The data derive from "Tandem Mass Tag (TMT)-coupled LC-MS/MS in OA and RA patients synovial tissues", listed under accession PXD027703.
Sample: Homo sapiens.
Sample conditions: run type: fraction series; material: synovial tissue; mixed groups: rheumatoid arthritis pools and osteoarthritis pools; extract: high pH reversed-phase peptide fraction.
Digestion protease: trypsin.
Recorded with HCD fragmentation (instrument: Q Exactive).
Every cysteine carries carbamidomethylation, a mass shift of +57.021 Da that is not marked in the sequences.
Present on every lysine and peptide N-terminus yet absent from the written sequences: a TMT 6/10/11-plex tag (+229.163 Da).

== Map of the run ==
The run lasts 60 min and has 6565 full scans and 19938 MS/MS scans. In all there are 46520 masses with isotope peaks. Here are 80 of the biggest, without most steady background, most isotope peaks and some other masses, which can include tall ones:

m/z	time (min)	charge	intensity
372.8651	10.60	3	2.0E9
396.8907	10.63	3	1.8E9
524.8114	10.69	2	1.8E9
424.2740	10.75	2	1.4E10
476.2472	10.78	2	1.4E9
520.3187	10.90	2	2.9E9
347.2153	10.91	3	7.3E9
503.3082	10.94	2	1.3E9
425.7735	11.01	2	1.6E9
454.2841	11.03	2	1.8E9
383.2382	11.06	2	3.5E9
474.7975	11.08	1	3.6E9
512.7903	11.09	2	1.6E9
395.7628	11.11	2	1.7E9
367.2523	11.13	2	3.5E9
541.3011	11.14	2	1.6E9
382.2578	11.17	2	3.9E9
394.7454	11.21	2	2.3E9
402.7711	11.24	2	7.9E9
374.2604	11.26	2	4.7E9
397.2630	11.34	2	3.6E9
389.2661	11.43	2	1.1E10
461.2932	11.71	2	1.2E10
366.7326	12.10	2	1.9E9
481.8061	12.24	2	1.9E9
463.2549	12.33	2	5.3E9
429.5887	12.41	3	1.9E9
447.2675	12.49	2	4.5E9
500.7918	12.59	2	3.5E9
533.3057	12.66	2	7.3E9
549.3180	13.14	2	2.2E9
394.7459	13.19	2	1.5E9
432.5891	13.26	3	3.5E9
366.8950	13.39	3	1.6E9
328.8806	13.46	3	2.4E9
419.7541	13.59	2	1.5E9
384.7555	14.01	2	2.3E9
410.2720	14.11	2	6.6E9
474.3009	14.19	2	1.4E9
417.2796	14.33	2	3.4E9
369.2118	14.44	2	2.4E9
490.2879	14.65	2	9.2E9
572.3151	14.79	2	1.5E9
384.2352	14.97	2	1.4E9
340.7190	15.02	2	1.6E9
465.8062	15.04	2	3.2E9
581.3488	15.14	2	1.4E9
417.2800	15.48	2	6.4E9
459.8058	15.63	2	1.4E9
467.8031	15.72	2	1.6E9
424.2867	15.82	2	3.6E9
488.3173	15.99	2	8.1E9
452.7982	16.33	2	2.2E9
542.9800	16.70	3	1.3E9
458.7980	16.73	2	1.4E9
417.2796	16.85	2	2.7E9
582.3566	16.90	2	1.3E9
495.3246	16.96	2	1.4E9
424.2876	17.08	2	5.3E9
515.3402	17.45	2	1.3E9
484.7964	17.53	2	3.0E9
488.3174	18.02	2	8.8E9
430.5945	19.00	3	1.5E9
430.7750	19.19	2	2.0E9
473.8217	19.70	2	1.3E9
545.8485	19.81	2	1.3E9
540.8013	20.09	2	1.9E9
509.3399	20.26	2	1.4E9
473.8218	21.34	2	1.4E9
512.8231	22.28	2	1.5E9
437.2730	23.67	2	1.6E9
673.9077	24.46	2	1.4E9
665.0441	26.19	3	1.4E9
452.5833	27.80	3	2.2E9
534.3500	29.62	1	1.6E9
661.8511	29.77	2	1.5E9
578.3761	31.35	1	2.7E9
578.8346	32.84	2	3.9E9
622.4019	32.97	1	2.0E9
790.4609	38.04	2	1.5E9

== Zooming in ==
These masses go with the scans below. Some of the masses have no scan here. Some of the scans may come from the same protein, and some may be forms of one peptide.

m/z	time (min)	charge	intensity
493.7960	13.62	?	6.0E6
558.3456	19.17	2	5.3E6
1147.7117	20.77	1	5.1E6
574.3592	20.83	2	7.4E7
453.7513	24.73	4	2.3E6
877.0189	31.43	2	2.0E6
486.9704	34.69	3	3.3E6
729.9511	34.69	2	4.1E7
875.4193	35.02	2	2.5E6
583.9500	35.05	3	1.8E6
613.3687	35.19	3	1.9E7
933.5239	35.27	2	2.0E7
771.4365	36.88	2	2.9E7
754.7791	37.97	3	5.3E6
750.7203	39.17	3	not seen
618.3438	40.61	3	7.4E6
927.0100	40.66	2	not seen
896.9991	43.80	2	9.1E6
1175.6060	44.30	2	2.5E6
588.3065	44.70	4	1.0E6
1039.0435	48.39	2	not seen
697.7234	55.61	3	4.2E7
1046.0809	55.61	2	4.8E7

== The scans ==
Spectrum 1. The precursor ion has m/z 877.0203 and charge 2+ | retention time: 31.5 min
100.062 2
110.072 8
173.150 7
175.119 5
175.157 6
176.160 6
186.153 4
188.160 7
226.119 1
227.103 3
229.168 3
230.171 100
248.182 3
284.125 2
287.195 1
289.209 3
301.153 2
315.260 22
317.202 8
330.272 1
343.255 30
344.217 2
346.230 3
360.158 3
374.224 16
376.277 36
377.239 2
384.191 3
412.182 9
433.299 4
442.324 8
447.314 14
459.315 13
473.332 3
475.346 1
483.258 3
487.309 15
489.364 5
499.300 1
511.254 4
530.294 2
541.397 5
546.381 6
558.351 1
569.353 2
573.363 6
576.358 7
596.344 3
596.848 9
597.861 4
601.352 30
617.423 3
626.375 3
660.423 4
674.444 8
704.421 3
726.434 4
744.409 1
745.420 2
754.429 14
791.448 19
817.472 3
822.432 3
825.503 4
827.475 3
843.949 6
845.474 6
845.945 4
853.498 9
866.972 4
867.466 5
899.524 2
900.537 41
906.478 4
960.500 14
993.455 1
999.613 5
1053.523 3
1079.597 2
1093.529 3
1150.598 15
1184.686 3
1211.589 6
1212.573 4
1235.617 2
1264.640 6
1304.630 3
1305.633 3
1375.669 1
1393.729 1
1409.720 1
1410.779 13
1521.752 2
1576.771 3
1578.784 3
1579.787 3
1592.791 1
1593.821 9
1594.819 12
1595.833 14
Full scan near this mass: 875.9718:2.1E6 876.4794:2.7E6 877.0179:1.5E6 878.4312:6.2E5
Possible peptides: {"LPEGQVPEGAGLK": 0.99}
Protein: Protein AHNAK2 (AHNAK2, Q8IVF2)
Identified fragments: 230.171 (whole tag); 284.125 (internal PEG); 315.260 (a_1); 343.255 (b_1); 376.277 (y_1); 412.182 (internal PEGQ); 489.364 (y_2); 511.254 (internal PEGQV); 546.381 (y_3); 569.353 (b_3); 617.423 (y_4); 626.375 (b_4); 674.444 (y_5); 726.434 (a_5); 754.429 (b_5); 825.503 (a_6); 853.498 (b_6); 900.537 (y_7); 999.613 (y_8); 1079.597 (b_8); 1184.686 (y_10); 1410.779 (y_12)

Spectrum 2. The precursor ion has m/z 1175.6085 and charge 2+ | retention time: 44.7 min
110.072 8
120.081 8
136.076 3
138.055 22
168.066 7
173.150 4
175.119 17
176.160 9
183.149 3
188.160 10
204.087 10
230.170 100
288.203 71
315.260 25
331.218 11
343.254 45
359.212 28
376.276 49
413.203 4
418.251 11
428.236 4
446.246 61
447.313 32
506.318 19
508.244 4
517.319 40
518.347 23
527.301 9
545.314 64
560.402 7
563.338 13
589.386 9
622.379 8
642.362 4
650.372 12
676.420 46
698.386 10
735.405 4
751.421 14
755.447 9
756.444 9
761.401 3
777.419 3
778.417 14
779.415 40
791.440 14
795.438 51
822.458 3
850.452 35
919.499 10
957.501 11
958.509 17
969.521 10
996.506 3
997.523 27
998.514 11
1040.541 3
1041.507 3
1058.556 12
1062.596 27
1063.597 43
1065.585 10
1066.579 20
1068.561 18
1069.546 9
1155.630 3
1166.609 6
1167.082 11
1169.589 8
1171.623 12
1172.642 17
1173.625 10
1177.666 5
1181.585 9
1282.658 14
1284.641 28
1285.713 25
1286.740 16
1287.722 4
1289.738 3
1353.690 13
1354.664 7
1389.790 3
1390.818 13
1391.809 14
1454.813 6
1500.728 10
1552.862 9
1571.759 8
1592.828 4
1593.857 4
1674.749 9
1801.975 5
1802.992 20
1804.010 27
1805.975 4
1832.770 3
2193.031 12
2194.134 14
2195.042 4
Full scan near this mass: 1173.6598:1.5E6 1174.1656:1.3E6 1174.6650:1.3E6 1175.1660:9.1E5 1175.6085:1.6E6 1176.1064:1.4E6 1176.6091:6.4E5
Possible peptides: {"LYGSEAFATDFQDSAAAK": 0.99}
Protein: Alpha-1-antichymotrypsin (SERPINA3, P01011)
Identified fragments: 120.081 (Imm-F); 136.076 (Imm-Y); 230.170 (whole tag); 315.260 (a_1); 343.254 (b_1); 376.276 (y_1); 447.313 (y_2); 506.318 (b_2); 518.347 (y_3); 563.338 (b_3); 589.386 (y_4); 622.379 (a_4); 650.372 (b_4); 676.420 (y_5); 751.421 (a_5); 761.401 (b_5-H2O); 779.415 (b_5); 791.440 (y_6); 822.458 (a_6); 850.452 (b_6); 919.499 (y_7); 969.521 (a_7); 997.523 (b_7); 1066.579 (y_8); 1068.561 (b_8); 1166.609 (parent-H2O(2+)); 1167.082 (parent-NH3(2+)); 1169.589 (b_9); 1181.585 (y_9); 1282.658 (y_10); 1284.641 (b_10); 1353.690 (y_11); 1500.728 (y_12)

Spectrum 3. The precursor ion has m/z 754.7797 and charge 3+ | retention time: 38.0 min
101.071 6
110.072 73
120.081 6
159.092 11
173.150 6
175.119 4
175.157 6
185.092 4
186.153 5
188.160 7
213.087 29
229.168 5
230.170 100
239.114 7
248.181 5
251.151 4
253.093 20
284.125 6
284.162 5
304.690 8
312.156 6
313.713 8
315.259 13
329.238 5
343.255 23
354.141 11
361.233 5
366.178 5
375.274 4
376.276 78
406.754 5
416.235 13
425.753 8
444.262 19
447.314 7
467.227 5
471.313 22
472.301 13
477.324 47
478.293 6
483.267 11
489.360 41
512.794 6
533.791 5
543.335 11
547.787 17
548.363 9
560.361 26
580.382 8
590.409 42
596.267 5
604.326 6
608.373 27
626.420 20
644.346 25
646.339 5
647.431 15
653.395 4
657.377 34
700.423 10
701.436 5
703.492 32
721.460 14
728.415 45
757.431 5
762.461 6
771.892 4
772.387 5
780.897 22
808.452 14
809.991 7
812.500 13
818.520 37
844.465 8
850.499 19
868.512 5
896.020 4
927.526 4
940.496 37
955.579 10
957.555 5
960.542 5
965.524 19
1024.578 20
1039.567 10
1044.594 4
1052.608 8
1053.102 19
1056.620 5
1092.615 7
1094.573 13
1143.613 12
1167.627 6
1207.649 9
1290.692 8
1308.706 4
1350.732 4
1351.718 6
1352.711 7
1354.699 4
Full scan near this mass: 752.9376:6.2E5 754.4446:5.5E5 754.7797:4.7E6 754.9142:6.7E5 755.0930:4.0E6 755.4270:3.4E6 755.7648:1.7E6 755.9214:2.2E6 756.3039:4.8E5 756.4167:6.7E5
Possible peptides: {"LEGDLSLADKDVTAK": 0.99}
Protein: Protein AHNAK2 (AHNAK2, Q8IVF2)
Identified fragments: 230.170 (whole tag); 315.259 (a_1); 343.255 (b_1); 376.276 (y_1); 447.314 (y_2); 472.301 (b_2); 548.363 (y_3); 560.361 (y_6(2+)); 644.346 (b_4); 647.431 (y_4); 653.395 (y_8(2+)); 757.431 (b_5); 762.461 (y_5); 808.452 (b_11(2+)); 809.991 (y_11(2+)); 844.465 (b_6); 896.020 (y_13(2+)); 957.555 (b_7); 960.542 (y_14(2+)); 1143.613 (b_9)

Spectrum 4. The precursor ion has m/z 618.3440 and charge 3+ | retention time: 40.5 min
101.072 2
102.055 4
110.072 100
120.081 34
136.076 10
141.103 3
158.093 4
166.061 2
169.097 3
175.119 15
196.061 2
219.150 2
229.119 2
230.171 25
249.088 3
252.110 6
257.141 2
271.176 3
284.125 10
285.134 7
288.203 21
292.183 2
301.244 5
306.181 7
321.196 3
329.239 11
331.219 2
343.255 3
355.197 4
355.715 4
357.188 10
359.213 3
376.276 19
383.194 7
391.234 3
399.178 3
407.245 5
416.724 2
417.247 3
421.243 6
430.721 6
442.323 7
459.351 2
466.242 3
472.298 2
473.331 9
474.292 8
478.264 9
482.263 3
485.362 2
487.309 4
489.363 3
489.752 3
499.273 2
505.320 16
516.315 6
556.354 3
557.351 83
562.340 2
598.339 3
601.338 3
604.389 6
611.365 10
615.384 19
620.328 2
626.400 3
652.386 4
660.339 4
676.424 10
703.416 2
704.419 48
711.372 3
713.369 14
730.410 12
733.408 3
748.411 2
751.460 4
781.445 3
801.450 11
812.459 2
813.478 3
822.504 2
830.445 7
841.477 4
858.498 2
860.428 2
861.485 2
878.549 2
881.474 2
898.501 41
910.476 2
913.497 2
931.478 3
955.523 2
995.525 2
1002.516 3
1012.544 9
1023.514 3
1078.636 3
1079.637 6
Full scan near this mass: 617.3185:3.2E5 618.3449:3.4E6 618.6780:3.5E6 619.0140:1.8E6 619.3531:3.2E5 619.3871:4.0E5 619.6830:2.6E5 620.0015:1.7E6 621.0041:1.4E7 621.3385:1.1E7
Possible peptides: {"VIDFHNPADVVEIR": 0.99}
Protein: Peptidyl-prolyl cis-trans isomerase FKBP10 (FKBP10, Q96AY3)
Identified fragments: 102.055 (Imm-E); 110.072 (Imm-H); 120.081 (Imm-F); 141.103 (internal PA-CO); 158.093 (y_1-NH3); 169.097 (internal PA); 175.119 (y_1); 229.119 (internal ID); 230.171 (whole tag); 252.110 (internal HN); 257.141 (internal FH-CO); 271.176 (y_2-NH3); 284.125 (internal PAD); 285.134 (internal FH); 288.203 (y_2); 301.244 (a_1); 329.239 (b_1); 383.194 (internal PADV); 399.178 (internal FHN); 417.247 (y_3); 421.243 (b_5(2+)); 442.323 (b_2); 478.264 (b_6(2+)); 482.263 (internal PADVV); 516.315 (y_4); 557.351 (b_3); 615.384 (y_5); 676.424 (a_4); 704.419 (b_4); 730.410 (y_6); 801.450 (y_7); 813.478 (a_5); 841.477 (b_5); 881.474 (y_8-NH3); 898.501 (y_8); 955.523 (b_6); 995.525 (y_9-NH3); 1012.544 (y_9)

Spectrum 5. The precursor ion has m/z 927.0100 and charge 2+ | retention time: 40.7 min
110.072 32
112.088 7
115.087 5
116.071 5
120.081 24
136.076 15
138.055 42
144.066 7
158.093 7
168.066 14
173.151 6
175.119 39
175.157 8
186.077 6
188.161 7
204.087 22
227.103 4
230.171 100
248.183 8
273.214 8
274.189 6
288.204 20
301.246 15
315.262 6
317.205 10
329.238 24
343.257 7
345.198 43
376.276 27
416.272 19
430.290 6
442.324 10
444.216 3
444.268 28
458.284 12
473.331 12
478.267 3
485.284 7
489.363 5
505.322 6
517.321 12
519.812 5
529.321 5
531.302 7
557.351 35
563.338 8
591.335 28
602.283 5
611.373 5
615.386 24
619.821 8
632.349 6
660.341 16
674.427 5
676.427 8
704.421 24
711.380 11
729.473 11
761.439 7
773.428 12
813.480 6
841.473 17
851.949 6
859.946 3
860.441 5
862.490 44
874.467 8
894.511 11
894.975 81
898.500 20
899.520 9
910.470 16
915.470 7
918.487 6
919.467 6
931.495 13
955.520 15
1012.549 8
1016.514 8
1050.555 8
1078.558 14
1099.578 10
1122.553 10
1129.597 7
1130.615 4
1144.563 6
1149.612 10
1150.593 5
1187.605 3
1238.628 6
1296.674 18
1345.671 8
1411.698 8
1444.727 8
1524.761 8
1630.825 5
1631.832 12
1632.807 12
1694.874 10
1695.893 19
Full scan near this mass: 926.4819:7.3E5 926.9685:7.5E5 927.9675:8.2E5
The same neutral mass as scan 4, at another charge and at about the same time. Recurring here: that scan's b_4, b_5, b_6, y_1, y_2, y_5, y_8 and y_9.
Possible peptides: {"VIDFHNPADVVEIR": 0.99}
Protein: Peptidyl-prolyl cis-trans isomerase FKBP10 (FKBP10, Q96AY3)
Identified fragments: 110.072 (Imm-H); 112.088 (Imm-R-NH3); 120.081 (Imm-F); 158.093 (y_1-NH3); 175.119 (y_1); 230.171 (whole tag); 288.204 (y_2); 301.246 (a_1); 329.238 (b_1); 442.324 (b_2); 557.351 (b_3); 615.386 (y_5); 619.821 (b_9(2+)); 660.341 (b_10-H2O(2+)); 676.427 (a_4); 704.421 (b_4); 813.480 (a_5); 841.473 (b_5); 898.500 (y_8); 918.487 (parent-NH3(2+)); 955.520 (b_6); 1012.549 (y_9); 1149.612 (y_10); 1238.628 (b_9); 1296.674 (y_11); 1411.698 (y_12); 1524.761 (y_13)

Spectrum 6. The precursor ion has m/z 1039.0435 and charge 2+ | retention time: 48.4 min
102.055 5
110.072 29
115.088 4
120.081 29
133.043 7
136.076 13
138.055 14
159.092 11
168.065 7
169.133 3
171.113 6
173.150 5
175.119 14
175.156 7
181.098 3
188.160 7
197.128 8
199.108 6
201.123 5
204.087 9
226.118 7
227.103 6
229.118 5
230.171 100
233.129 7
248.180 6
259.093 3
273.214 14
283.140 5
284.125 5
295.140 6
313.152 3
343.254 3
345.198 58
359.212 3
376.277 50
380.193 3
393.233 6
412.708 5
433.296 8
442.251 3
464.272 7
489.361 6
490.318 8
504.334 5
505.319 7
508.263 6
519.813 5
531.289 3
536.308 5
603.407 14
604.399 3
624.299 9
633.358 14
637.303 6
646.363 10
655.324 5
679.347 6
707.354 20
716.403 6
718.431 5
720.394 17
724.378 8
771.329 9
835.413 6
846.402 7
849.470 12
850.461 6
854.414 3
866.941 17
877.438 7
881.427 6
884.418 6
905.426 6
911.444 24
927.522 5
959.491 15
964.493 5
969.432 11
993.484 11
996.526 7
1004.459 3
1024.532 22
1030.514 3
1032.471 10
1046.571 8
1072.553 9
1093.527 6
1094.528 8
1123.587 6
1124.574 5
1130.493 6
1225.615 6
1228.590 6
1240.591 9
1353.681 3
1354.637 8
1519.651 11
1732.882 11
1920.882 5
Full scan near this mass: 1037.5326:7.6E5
Possible peptides: {"DPPANLFEDMDLNK": 0.99}
Protein: Peptidyl-prolyl cis-trans isomerase FKBP10 (FKBP10, Q96AY3)
Identified fragments: 102.055 (Imm-E); 120.081 (Imm-F); 230.171 (whole tag); 283.140 (internal PAN); 345.198 (b_1); 376.277 (y_1); 380.193 (internal PPAN); 442.251 (b_2); 490.318 (y_2); 603.407 (y_3); 707.354 (b_5-NH3); 718.431 (y_4); 724.378 (b_5); 849.470 (y_5); 866.941 (y_13(2+)); 964.493 (y_6); 1030.514 (parent-NH3(2+)); 1093.527 (y_7); 1094.528 (y_7 M+1); 1228.590 (b_9); 1240.591 (y_8); 1353.681 (y_9); 1732.882 (y_13)

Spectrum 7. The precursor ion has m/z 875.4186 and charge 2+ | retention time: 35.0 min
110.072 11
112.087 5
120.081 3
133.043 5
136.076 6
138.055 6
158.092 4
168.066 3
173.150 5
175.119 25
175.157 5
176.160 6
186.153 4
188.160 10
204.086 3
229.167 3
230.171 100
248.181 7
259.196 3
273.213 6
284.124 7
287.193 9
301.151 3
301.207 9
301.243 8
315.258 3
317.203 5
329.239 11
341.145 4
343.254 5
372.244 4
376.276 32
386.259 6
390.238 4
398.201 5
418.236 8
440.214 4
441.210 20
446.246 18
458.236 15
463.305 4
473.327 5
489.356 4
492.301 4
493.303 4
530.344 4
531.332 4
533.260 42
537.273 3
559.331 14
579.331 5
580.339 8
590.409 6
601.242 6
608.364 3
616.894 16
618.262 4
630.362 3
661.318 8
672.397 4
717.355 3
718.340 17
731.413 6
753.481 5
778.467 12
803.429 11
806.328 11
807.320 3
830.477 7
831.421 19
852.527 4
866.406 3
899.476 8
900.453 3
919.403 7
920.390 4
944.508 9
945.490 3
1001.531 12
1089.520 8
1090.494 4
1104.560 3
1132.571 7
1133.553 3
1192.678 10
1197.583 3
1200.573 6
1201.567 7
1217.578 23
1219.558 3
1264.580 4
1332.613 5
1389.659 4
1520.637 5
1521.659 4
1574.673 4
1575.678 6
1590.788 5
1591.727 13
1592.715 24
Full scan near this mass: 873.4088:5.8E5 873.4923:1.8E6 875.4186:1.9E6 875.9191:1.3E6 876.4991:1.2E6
Possible peptides: {"GMDQGLLGMCPGER": 0.99}
Protein: Peptidyl-prolyl cis-trans isomerase FKBP10 (FKBP10, Q96AY3)
Identified fragments: 112.087 (Imm-R-NH3); 133.043 (Imm-C(cam)); 158.092 (y_1-NH3); 175.119 (y_1); 230.171 (whole tag); 259.196 (a_1); 284.124 (internal PGE); 287.193 (b_1); 390.238 (a_2); 418.236 (b_2); 441.210 (y_4-NH3); 458.236 (y_4); 533.260 (b_3); 601.242 (y_5-NH3); 618.262 (y_5); 661.318 (b_4); 718.340 (b_5); 803.429 (a_6); 806.328 (y_7); 831.421 (b_6); 866.406 (parent-H2O(2+)); 944.508 (b_7); 1001.531 (b_8); 1089.520 (y_10); 1132.571 (b_9); 1217.578 (y_11); 1332.613 (y_12); 1389.659 (b_11)

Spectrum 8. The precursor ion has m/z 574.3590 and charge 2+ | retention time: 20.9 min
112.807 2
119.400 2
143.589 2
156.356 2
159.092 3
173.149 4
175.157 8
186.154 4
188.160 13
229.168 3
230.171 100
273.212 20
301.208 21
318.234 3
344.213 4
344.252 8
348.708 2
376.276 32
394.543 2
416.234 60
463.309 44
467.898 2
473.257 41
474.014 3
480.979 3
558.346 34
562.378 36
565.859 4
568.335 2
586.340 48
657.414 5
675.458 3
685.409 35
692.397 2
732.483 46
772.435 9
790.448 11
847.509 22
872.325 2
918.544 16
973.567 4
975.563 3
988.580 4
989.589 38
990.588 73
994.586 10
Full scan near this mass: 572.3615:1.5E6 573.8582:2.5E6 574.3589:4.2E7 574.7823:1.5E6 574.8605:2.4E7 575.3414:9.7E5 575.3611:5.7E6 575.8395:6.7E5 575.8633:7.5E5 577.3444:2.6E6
Possible peptides: {"ADGIVSK": 0.99}
Protein: Small ribosomal subunit protein eS21 (RPS21, P63220)
Identified fragments: 230.171 (whole tag); 273.212 (a_1); 301.208 (b_1); 376.276 (y_1); 416.234 (b_2); 463.309 (y_2); 473.257 (b_3); 558.346 (a_4); 562.378 (y_3); 568.335 (b_4-H2O); 586.340 (b_4); 657.414 (a_5); 675.458 (y_4); 685.409 (b_5); 732.483 (y_5); 772.435 (b_6); 847.509 (y_6)

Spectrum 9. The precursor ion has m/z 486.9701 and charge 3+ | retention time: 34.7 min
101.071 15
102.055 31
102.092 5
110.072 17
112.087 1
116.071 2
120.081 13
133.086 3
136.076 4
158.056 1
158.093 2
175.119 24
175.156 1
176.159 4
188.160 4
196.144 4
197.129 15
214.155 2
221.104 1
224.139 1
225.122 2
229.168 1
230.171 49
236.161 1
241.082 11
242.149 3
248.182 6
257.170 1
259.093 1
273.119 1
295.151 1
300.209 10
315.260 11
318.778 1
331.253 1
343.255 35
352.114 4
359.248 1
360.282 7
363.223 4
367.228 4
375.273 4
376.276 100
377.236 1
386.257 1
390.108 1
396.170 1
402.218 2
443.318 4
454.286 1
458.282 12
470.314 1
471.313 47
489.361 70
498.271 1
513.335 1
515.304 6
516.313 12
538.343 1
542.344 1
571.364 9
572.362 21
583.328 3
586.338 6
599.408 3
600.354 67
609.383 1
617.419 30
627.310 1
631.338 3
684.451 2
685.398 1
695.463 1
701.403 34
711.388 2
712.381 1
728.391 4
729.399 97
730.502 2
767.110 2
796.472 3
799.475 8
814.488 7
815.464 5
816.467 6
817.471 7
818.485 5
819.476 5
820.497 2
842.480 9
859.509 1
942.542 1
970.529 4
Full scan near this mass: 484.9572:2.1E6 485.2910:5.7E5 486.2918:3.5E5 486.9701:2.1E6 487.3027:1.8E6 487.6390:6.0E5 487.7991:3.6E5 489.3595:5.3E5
Possible peptides: {"LQEEIQLK": 0.99}
Protein: Desmin (DES, P17661)
Identified fragments: 101.071 (Imm-Q); 102.055 (Imm-E); 214.155 (internal IQ-CO); 230.171 (whole tag); 241.082 (internal EE-H2O); 242.149 (internal IQ); 259.093 (internal EE); 315.260 (a_1); 343.255 (b_1); 359.248 (y_1-NH3); 376.276 (y_1); 443.318 (a_2); 454.286 (b_2-NH3); 471.313 (b_2); 489.361 (y_2); 572.362 (a_3); 583.328 (b_3-NH3); 599.408 (y_3-H2O); 600.354 (b_3); 617.419 (y_3); 701.403 (a_4); 711.388 (b_4-H2O); 729.399 (b_4); 730.502 (y_4); 814.488 (a_5); 842.480 (b_5)

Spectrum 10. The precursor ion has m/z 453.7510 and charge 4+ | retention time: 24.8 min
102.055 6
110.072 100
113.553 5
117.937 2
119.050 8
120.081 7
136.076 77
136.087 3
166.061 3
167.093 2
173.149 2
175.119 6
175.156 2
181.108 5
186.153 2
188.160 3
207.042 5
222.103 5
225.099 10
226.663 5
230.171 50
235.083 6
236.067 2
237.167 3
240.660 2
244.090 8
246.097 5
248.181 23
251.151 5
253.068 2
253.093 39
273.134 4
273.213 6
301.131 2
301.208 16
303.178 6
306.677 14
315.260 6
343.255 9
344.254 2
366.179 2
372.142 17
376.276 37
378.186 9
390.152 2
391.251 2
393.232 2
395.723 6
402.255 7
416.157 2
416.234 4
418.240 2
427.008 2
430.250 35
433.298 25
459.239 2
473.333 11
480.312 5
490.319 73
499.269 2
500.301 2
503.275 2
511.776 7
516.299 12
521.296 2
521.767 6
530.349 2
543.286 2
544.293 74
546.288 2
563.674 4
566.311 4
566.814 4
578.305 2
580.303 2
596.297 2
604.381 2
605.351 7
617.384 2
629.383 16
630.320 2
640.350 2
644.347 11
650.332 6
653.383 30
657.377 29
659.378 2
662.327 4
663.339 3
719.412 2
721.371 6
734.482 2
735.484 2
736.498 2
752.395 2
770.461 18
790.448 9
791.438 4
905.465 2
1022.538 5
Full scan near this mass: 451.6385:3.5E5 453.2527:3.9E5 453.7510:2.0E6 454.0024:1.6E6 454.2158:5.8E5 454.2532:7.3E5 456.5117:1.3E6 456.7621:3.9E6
Possible peptides: {"AENLLHDHYGGK": 0.99}
Protein: GDP-fucose protein O-fucosyltransferase 2 (POFUT2, Q9Y2G5)
Identified fragments: 102.055 (Imm-E); 110.072 (Imm-H); 136.076 (Imm-Y); 225.099 (internal HD-CO); 230.171 (whole tag); 251.151 (internal LH); 253.093 (internal HD); 273.134 (internal HY-CO); 273.213 (a_1); 301.131 (internal HY); 301.208 (b_1); 366.179 (internal LHD); 376.276 (y_1); 390.152 (internal HDH); 395.723 (y_5(2+)); 402.255 (a_2); 416.157 (internal DHY); 430.250 (b_2); 433.298 (y_2); 490.319 (y_3); 511.776 (b_7(2+)); 516.299 (a_3); 521.767 (y_7(2+)); 544.293 (b_3); 578.305 (y_8(2+)); 580.303 (b_8(2+)); 629.383 (a_4); 640.350 (b_4-NH3); 653.383 (y_4); 657.377 (b_4); 770.461 (b_5); 790.448 (y_5); 905.465 (y_6); 1022.538 (b_7)

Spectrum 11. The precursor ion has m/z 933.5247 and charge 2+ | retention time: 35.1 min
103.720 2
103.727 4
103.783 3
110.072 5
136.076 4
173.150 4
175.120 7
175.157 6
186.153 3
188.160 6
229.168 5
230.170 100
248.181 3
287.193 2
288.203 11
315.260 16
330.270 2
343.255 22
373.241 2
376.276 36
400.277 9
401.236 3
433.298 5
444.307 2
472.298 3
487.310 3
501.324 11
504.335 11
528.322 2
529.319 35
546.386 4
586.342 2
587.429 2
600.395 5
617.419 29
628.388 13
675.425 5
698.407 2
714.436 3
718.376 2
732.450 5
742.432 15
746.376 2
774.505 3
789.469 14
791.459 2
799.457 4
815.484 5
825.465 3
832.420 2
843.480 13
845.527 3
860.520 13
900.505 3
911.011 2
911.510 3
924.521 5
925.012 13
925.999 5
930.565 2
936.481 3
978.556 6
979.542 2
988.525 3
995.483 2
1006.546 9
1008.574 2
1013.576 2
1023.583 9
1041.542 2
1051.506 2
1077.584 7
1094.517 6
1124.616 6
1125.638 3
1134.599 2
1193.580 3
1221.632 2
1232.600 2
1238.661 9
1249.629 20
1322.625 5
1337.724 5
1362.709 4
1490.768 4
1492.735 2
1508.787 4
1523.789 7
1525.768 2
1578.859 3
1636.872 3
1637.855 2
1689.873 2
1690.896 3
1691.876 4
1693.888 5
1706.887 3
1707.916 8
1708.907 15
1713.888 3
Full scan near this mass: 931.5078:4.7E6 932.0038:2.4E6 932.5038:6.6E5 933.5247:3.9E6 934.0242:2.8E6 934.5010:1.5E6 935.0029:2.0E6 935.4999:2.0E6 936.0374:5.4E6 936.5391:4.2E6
Possible peptides: {"LGEVNTYAGDLQK": 0.99}
Protein: Apolipoprotein A-IV (APOA4, P06727)
Identified fragments: 136.076 (Imm-Y); 230.170 (whole tag); 315.260 (a_1); 343.255 (b_1); 376.276 (y_1); 400.277 (b_2); 487.310 (y_2-NH3); 501.324 (a_3); 504.335 (y_2); 529.319 (b_3); 600.395 (y_3-NH3); 617.419 (y_3); 628.388 (b_4); 714.436 (y_4-H2O); 732.450 (y_4); 742.432 (b_5); 789.469 (y_5); 815.484 (a_6); 825.465 (b_6-H2O); 843.480 (b_6); 924.521 (parent-H2O(2+)); 925.012 (parent-NH3(2+)); 988.525 (b_7-H2O); 1006.546 (b_7); 1077.584 (b_8); 1124.616 (y_8); 1134.599 (b_9); 1221.632 (y_9-NH3); 1232.600 (b_10-NH3); 1238.661 (y_9); 1249.629 (b_10); 1337.724 (y_10); 1362.709 (b_11); 1490.768 (b_12); 1523.789 (y_12)

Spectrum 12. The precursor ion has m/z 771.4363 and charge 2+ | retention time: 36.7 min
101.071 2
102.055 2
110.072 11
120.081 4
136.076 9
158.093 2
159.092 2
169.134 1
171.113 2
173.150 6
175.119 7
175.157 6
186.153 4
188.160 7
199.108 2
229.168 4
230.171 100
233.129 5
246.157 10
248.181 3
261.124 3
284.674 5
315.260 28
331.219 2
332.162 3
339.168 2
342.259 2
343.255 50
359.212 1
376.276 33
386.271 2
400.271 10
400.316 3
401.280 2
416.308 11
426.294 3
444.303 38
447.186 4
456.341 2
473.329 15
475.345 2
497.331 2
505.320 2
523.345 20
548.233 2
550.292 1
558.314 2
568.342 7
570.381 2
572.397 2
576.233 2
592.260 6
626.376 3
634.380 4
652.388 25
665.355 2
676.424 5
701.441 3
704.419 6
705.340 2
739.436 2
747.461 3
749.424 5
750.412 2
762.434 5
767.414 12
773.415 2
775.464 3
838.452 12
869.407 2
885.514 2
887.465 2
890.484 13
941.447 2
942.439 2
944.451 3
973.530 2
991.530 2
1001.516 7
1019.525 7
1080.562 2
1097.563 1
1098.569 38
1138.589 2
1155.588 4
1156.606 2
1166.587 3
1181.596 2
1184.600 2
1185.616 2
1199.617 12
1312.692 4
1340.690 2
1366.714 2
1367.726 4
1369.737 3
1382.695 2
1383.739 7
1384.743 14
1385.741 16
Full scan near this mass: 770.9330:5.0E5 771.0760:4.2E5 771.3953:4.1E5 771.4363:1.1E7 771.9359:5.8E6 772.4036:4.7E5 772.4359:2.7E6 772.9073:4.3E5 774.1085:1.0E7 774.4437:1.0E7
Possible peptides: {"LTPYADEFK": 0.99}
Protein: Apolipoprotein A-IV (APOA4, P06727)
Identified fragments: 102.055 (Imm-E); 120.081 (Imm-F); 136.076 (Imm-Y); 171.113 (internal TP-CO); 199.108 (internal TP); 230.171 (whole tag); 233.129 (internal PY-CO); 261.124 (internal PY); 315.260 (a_1); 332.162 (internal PYA); 343.255 (b_1); 376.276 (y_1); 416.308 (a_2); 426.294 (b_2-H2O); 444.303 (b_2); 447.186 (internal PYAD); 523.345 (y_2); 576.233 (internal PYADE); 634.380 (y_3-H2O); 652.388 (y_3); 676.424 (a_4); 704.419 (b_4); 747.461 (a_5); 762.434 (parent-H2O(2+)); 767.414 (y_4); 775.464 (b_5); 838.452 (y_5); 890.484 (b_6); 991.530 (a_7); 1001.516 (y_6); 1019.525 (b_7); 1080.562 (y_7-H2O); 1098.569 (y_7); 1166.587 (b_8); 1181.596 (y_8-H2O); 1199.617 (y_8)

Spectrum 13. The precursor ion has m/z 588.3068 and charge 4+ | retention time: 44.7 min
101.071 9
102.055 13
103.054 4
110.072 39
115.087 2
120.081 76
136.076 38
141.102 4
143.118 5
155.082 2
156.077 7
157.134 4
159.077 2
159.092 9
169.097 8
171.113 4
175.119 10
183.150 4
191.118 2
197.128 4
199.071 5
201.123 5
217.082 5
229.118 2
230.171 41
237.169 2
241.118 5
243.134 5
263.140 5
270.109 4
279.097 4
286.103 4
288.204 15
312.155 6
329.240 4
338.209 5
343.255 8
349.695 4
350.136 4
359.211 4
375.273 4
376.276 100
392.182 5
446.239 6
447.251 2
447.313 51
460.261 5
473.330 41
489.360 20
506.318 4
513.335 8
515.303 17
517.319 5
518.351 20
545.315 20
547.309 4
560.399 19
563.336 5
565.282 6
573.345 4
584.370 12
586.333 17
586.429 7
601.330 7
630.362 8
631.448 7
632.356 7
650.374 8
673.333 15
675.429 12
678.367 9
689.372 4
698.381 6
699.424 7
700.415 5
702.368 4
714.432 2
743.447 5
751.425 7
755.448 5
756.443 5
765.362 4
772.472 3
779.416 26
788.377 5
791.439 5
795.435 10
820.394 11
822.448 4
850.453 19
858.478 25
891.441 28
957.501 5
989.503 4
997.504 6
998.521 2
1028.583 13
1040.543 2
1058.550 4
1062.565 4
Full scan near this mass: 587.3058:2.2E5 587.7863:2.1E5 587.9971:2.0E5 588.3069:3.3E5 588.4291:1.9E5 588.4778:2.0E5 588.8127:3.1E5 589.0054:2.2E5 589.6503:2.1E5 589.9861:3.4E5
The same neutral mass as scan 2, at another charge and at about the same time. Recurring here: scan 2's b_2, b_3, b_4, b_5, b_6, y_1, y_2 and y_3.
Possible peptides: {"LYGSEAFATDFQDSAAAK": 0.99}
Protein: Alpha-1-antichymotrypsin (SERPINA3, P01011)
Identified fragments: 101.071 (Imm-Q); 102.055 (Imm-E); 120.081 (Imm-F); 136.076 (Imm-Y); 230.171 (whole tag); 343.255 (b_1); 376.276 (y_1); 447.313 (y_2); 460.261 (y_7(2+)); 506.318 (b_2); 518.351 (y_3); 563.336 (b_3); 632.356 (b_4-H2O); 650.374 (b_4); 751.425 (a_5); 779.416 (b_5); 850.453 (b_6)

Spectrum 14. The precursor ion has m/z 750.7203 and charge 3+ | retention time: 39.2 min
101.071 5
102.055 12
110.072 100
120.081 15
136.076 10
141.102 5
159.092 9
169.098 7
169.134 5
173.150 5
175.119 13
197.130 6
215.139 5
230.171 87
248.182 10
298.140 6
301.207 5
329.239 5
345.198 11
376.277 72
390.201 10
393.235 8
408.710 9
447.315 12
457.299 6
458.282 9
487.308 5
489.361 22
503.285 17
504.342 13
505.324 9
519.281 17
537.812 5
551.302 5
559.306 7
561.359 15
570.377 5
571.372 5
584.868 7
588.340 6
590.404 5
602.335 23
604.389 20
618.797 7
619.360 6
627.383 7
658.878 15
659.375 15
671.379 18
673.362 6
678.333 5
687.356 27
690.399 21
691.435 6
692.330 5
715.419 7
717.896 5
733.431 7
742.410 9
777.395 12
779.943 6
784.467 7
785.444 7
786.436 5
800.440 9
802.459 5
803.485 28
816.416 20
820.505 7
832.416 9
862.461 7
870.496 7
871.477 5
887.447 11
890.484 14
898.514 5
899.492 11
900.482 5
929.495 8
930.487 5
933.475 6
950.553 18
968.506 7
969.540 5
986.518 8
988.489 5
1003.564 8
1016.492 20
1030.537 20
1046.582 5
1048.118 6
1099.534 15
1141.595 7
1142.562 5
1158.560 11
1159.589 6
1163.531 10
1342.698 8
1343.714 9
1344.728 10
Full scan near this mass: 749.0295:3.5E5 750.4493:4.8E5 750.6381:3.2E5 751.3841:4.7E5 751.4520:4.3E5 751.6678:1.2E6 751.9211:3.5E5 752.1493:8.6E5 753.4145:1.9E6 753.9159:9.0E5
Possible peptides: {"GMTPAEAEM[Oxidation]HFLENAK": 0.90}
Protein: Band 4.1-like protein 3 (EPB41L3, Q9Y2J2)
Identified fragments: 102.055 (Imm-E); 110.072 (Imm-H); 120.081 (Imm-F); 230.171 (whole tag); 298.140 (internal PAE); 376.277 (y_1); 390.201 (internal FLE); 447.315 (y_2); 519.281 (b_3); 561.359 (y_3); 690.399 (y_4); 803.485 (y_5); 816.416 (b_6); 887.447 (b_7); 950.553 (y_6); 1016.492 (b_8); 1099.534 (b_9-CH4SO); 1163.531 (b_9)

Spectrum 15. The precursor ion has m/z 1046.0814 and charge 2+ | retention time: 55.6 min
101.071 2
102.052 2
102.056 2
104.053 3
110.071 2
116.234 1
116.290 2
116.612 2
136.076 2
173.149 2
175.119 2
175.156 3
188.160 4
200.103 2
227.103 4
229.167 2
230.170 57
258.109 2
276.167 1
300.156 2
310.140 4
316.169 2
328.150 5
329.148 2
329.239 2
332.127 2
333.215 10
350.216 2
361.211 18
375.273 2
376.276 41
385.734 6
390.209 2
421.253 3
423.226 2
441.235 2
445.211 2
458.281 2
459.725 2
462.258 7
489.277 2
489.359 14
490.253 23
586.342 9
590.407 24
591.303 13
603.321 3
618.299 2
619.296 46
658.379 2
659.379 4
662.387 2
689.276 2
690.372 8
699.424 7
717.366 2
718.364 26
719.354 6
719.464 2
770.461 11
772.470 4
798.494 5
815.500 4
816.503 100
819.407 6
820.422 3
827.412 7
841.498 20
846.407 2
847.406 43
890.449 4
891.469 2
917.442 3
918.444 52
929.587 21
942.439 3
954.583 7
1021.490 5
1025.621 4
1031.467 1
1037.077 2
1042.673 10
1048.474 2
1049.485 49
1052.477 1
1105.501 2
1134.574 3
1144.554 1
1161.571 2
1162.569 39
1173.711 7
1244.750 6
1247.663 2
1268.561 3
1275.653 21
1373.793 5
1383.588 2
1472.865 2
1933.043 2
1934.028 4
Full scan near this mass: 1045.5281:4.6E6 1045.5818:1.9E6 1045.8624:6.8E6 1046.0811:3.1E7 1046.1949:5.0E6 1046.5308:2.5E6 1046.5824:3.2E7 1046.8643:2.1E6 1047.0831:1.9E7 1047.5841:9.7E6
Possible peptides: {"MEEVEAMLLPETLK": 0.99}
Protein: Alpha-1-antichymotrypsin (SERPINA3, P01011)
Identified fragments: 102.056 (Imm-E); 104.053 (Imm-M); 227.103 (internal PE); 230.170 (whole tag); 300.156 (internal VEA); 310.140 (internal PET-H2O); 316.169 (internal AML); 328.150 (internal PET); 332.127 (internal EAM); 333.215 (a_1); 361.211 (b_1); 376.276 (y_1); 441.235 (internal LPET); 445.211 (internal EAML); 462.258 (a_2); 489.359 (y_2); 490.253 (b_2); 590.407 (y_3); 591.303 (a_3); 619.296 (b_3); 690.372 (a_4); 718.364 (b_4); 798.494 (y_5-H2O); 816.503 (y_5); 819.407 (a_5); 847.406 (b_5); 890.449 (a_6); 918.444 (b_6); 929.587 (y_6); 1021.490 (a_7); 1031.467 (b_7-H2O); 1037.077 (parent-H2O(2+)); 1042.673 (y_7); 1049.485 (b_7); 1134.574 (a_8); 1144.554 (b_8-H2O); 1162.569 (b_8); 1173.711 (y_8); 1244.750 (y_9); 1247.663 (a_9); 1275.653 (b_9); 1373.793 (y_10); 1472.865 (y_11)

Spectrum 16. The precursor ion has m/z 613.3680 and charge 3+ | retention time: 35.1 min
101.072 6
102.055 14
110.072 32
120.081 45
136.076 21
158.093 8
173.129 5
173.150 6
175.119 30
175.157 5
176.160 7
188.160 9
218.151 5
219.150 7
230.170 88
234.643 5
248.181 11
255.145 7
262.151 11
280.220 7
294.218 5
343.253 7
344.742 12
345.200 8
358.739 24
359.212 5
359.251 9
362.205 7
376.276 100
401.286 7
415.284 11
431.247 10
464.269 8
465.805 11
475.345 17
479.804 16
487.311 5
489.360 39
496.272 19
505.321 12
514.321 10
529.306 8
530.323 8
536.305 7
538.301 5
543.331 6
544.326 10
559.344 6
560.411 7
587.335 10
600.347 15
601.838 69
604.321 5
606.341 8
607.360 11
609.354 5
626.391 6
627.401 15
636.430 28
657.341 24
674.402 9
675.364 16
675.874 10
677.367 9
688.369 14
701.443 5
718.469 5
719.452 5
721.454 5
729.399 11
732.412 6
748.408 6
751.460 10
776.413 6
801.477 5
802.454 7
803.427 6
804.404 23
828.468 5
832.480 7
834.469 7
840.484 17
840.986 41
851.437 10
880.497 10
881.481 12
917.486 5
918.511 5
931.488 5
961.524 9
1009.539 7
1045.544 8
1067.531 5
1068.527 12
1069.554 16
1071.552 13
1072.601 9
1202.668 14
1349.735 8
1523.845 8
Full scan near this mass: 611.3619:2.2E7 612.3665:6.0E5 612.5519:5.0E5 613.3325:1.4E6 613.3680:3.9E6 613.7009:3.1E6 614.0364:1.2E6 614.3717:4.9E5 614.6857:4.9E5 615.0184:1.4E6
Possible peptides: {"KELEEDFIK": 0.99}
Protein: Coactosin-like protein (COTL1, Q14019)
Identified fragments: 102.055 (Imm-E); 120.081 (Imm-F); 230.170 (whole tag); 294.218 (b_1(2+)); 358.739 (b_2(2+)); 359.251 (y_1-NH3); 376.276 (y_1); 415.284 (b_3(2+)); 479.804 (b_4(2+)); 489.360 (y_2); 496.272 (y_6-H2O(2+)); 544.326 (b_5(2+)); 601.838 (b_6(2+)); 607.360 (parent-H2O(3+)); 636.430 (y_3); 751.460 (y_4); 880.497 (y_5); 1009.539 (y_6); 1202.668 (b_6); 1349.735 (b_7)

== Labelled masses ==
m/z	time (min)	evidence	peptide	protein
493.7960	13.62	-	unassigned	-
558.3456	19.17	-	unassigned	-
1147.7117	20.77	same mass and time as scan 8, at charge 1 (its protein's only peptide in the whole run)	ADGIVSK	RPS21 (rests on one peptide)
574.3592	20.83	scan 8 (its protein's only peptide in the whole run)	ADGIVSK	RPS21 (rests on one peptide)
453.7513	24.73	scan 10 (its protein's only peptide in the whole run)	AENLLHDHYGGK	POFUT2 (rests on one peptide)
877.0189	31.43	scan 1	LPEGQVPEGAGLK	AHNAK2
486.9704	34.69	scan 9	LQEEIQLK	DES
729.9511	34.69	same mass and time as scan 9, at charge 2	LQEEIQLK	DES
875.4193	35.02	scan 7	GMDQGLLGMCPGER	FKBP10
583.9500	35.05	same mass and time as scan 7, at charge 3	GMDQGLLGMCPGER	FKBP10
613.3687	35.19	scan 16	KELEEDFIK	COTL1
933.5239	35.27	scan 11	LGEVNTYAGDLQK	APOA4
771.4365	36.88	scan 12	LTPYADEFK	APOA4
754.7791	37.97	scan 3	LEGDLSLADKDVTAK	AHNAK2
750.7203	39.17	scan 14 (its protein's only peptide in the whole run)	GMTPAEAEM[Oxidation]HFLENAK	EPB41L3 (rests on one peptide)
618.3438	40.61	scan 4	VIDFHNPADVVEIR	FKBP10
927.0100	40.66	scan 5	VIDFHNPADVVEIR	FKBP10
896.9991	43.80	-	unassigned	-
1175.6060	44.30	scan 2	LYGSEAFATDFQDSAAAK	SERPINA3
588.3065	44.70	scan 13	LYGSEAFATDFQDSAAAK	SERPINA3
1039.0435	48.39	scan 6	DPPANLFEDMDLNK	FKBP10
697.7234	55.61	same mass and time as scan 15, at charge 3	MEEVEAMLLPETLK	SERPINA3
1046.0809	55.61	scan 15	MEEVEAMLLPETLK	SERPINA3

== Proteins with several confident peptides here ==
- Scans 1 and 3: 2 peptides of Protein AHNAK2 (AHNAK2, Q8IVF2). These scans cover residues 980-994 and 1891-1903 of its 5795 residues.
- Scans 2, 13 and 15: 2 peptides of Alpha-1-antichymotrypsin (SERPINA3, P01011). These scans cover residues 160-177 and 284-297 of its 423 residues.
- Scans 4, 5, 6 and 7: 3 peptides of Peptidyl-prolyl cis-trans isomerase FKBP10 (FKBP10, Q96AY3). These scans cover residues 213-226, 370-383 and 500-513 of its 582 residues.
- Scans 11 and 12: 2 peptides of Apolipoprotein A-IV (APOA4, P06727). These scans cover residues 66-78 and 201-209 of its 396 residues.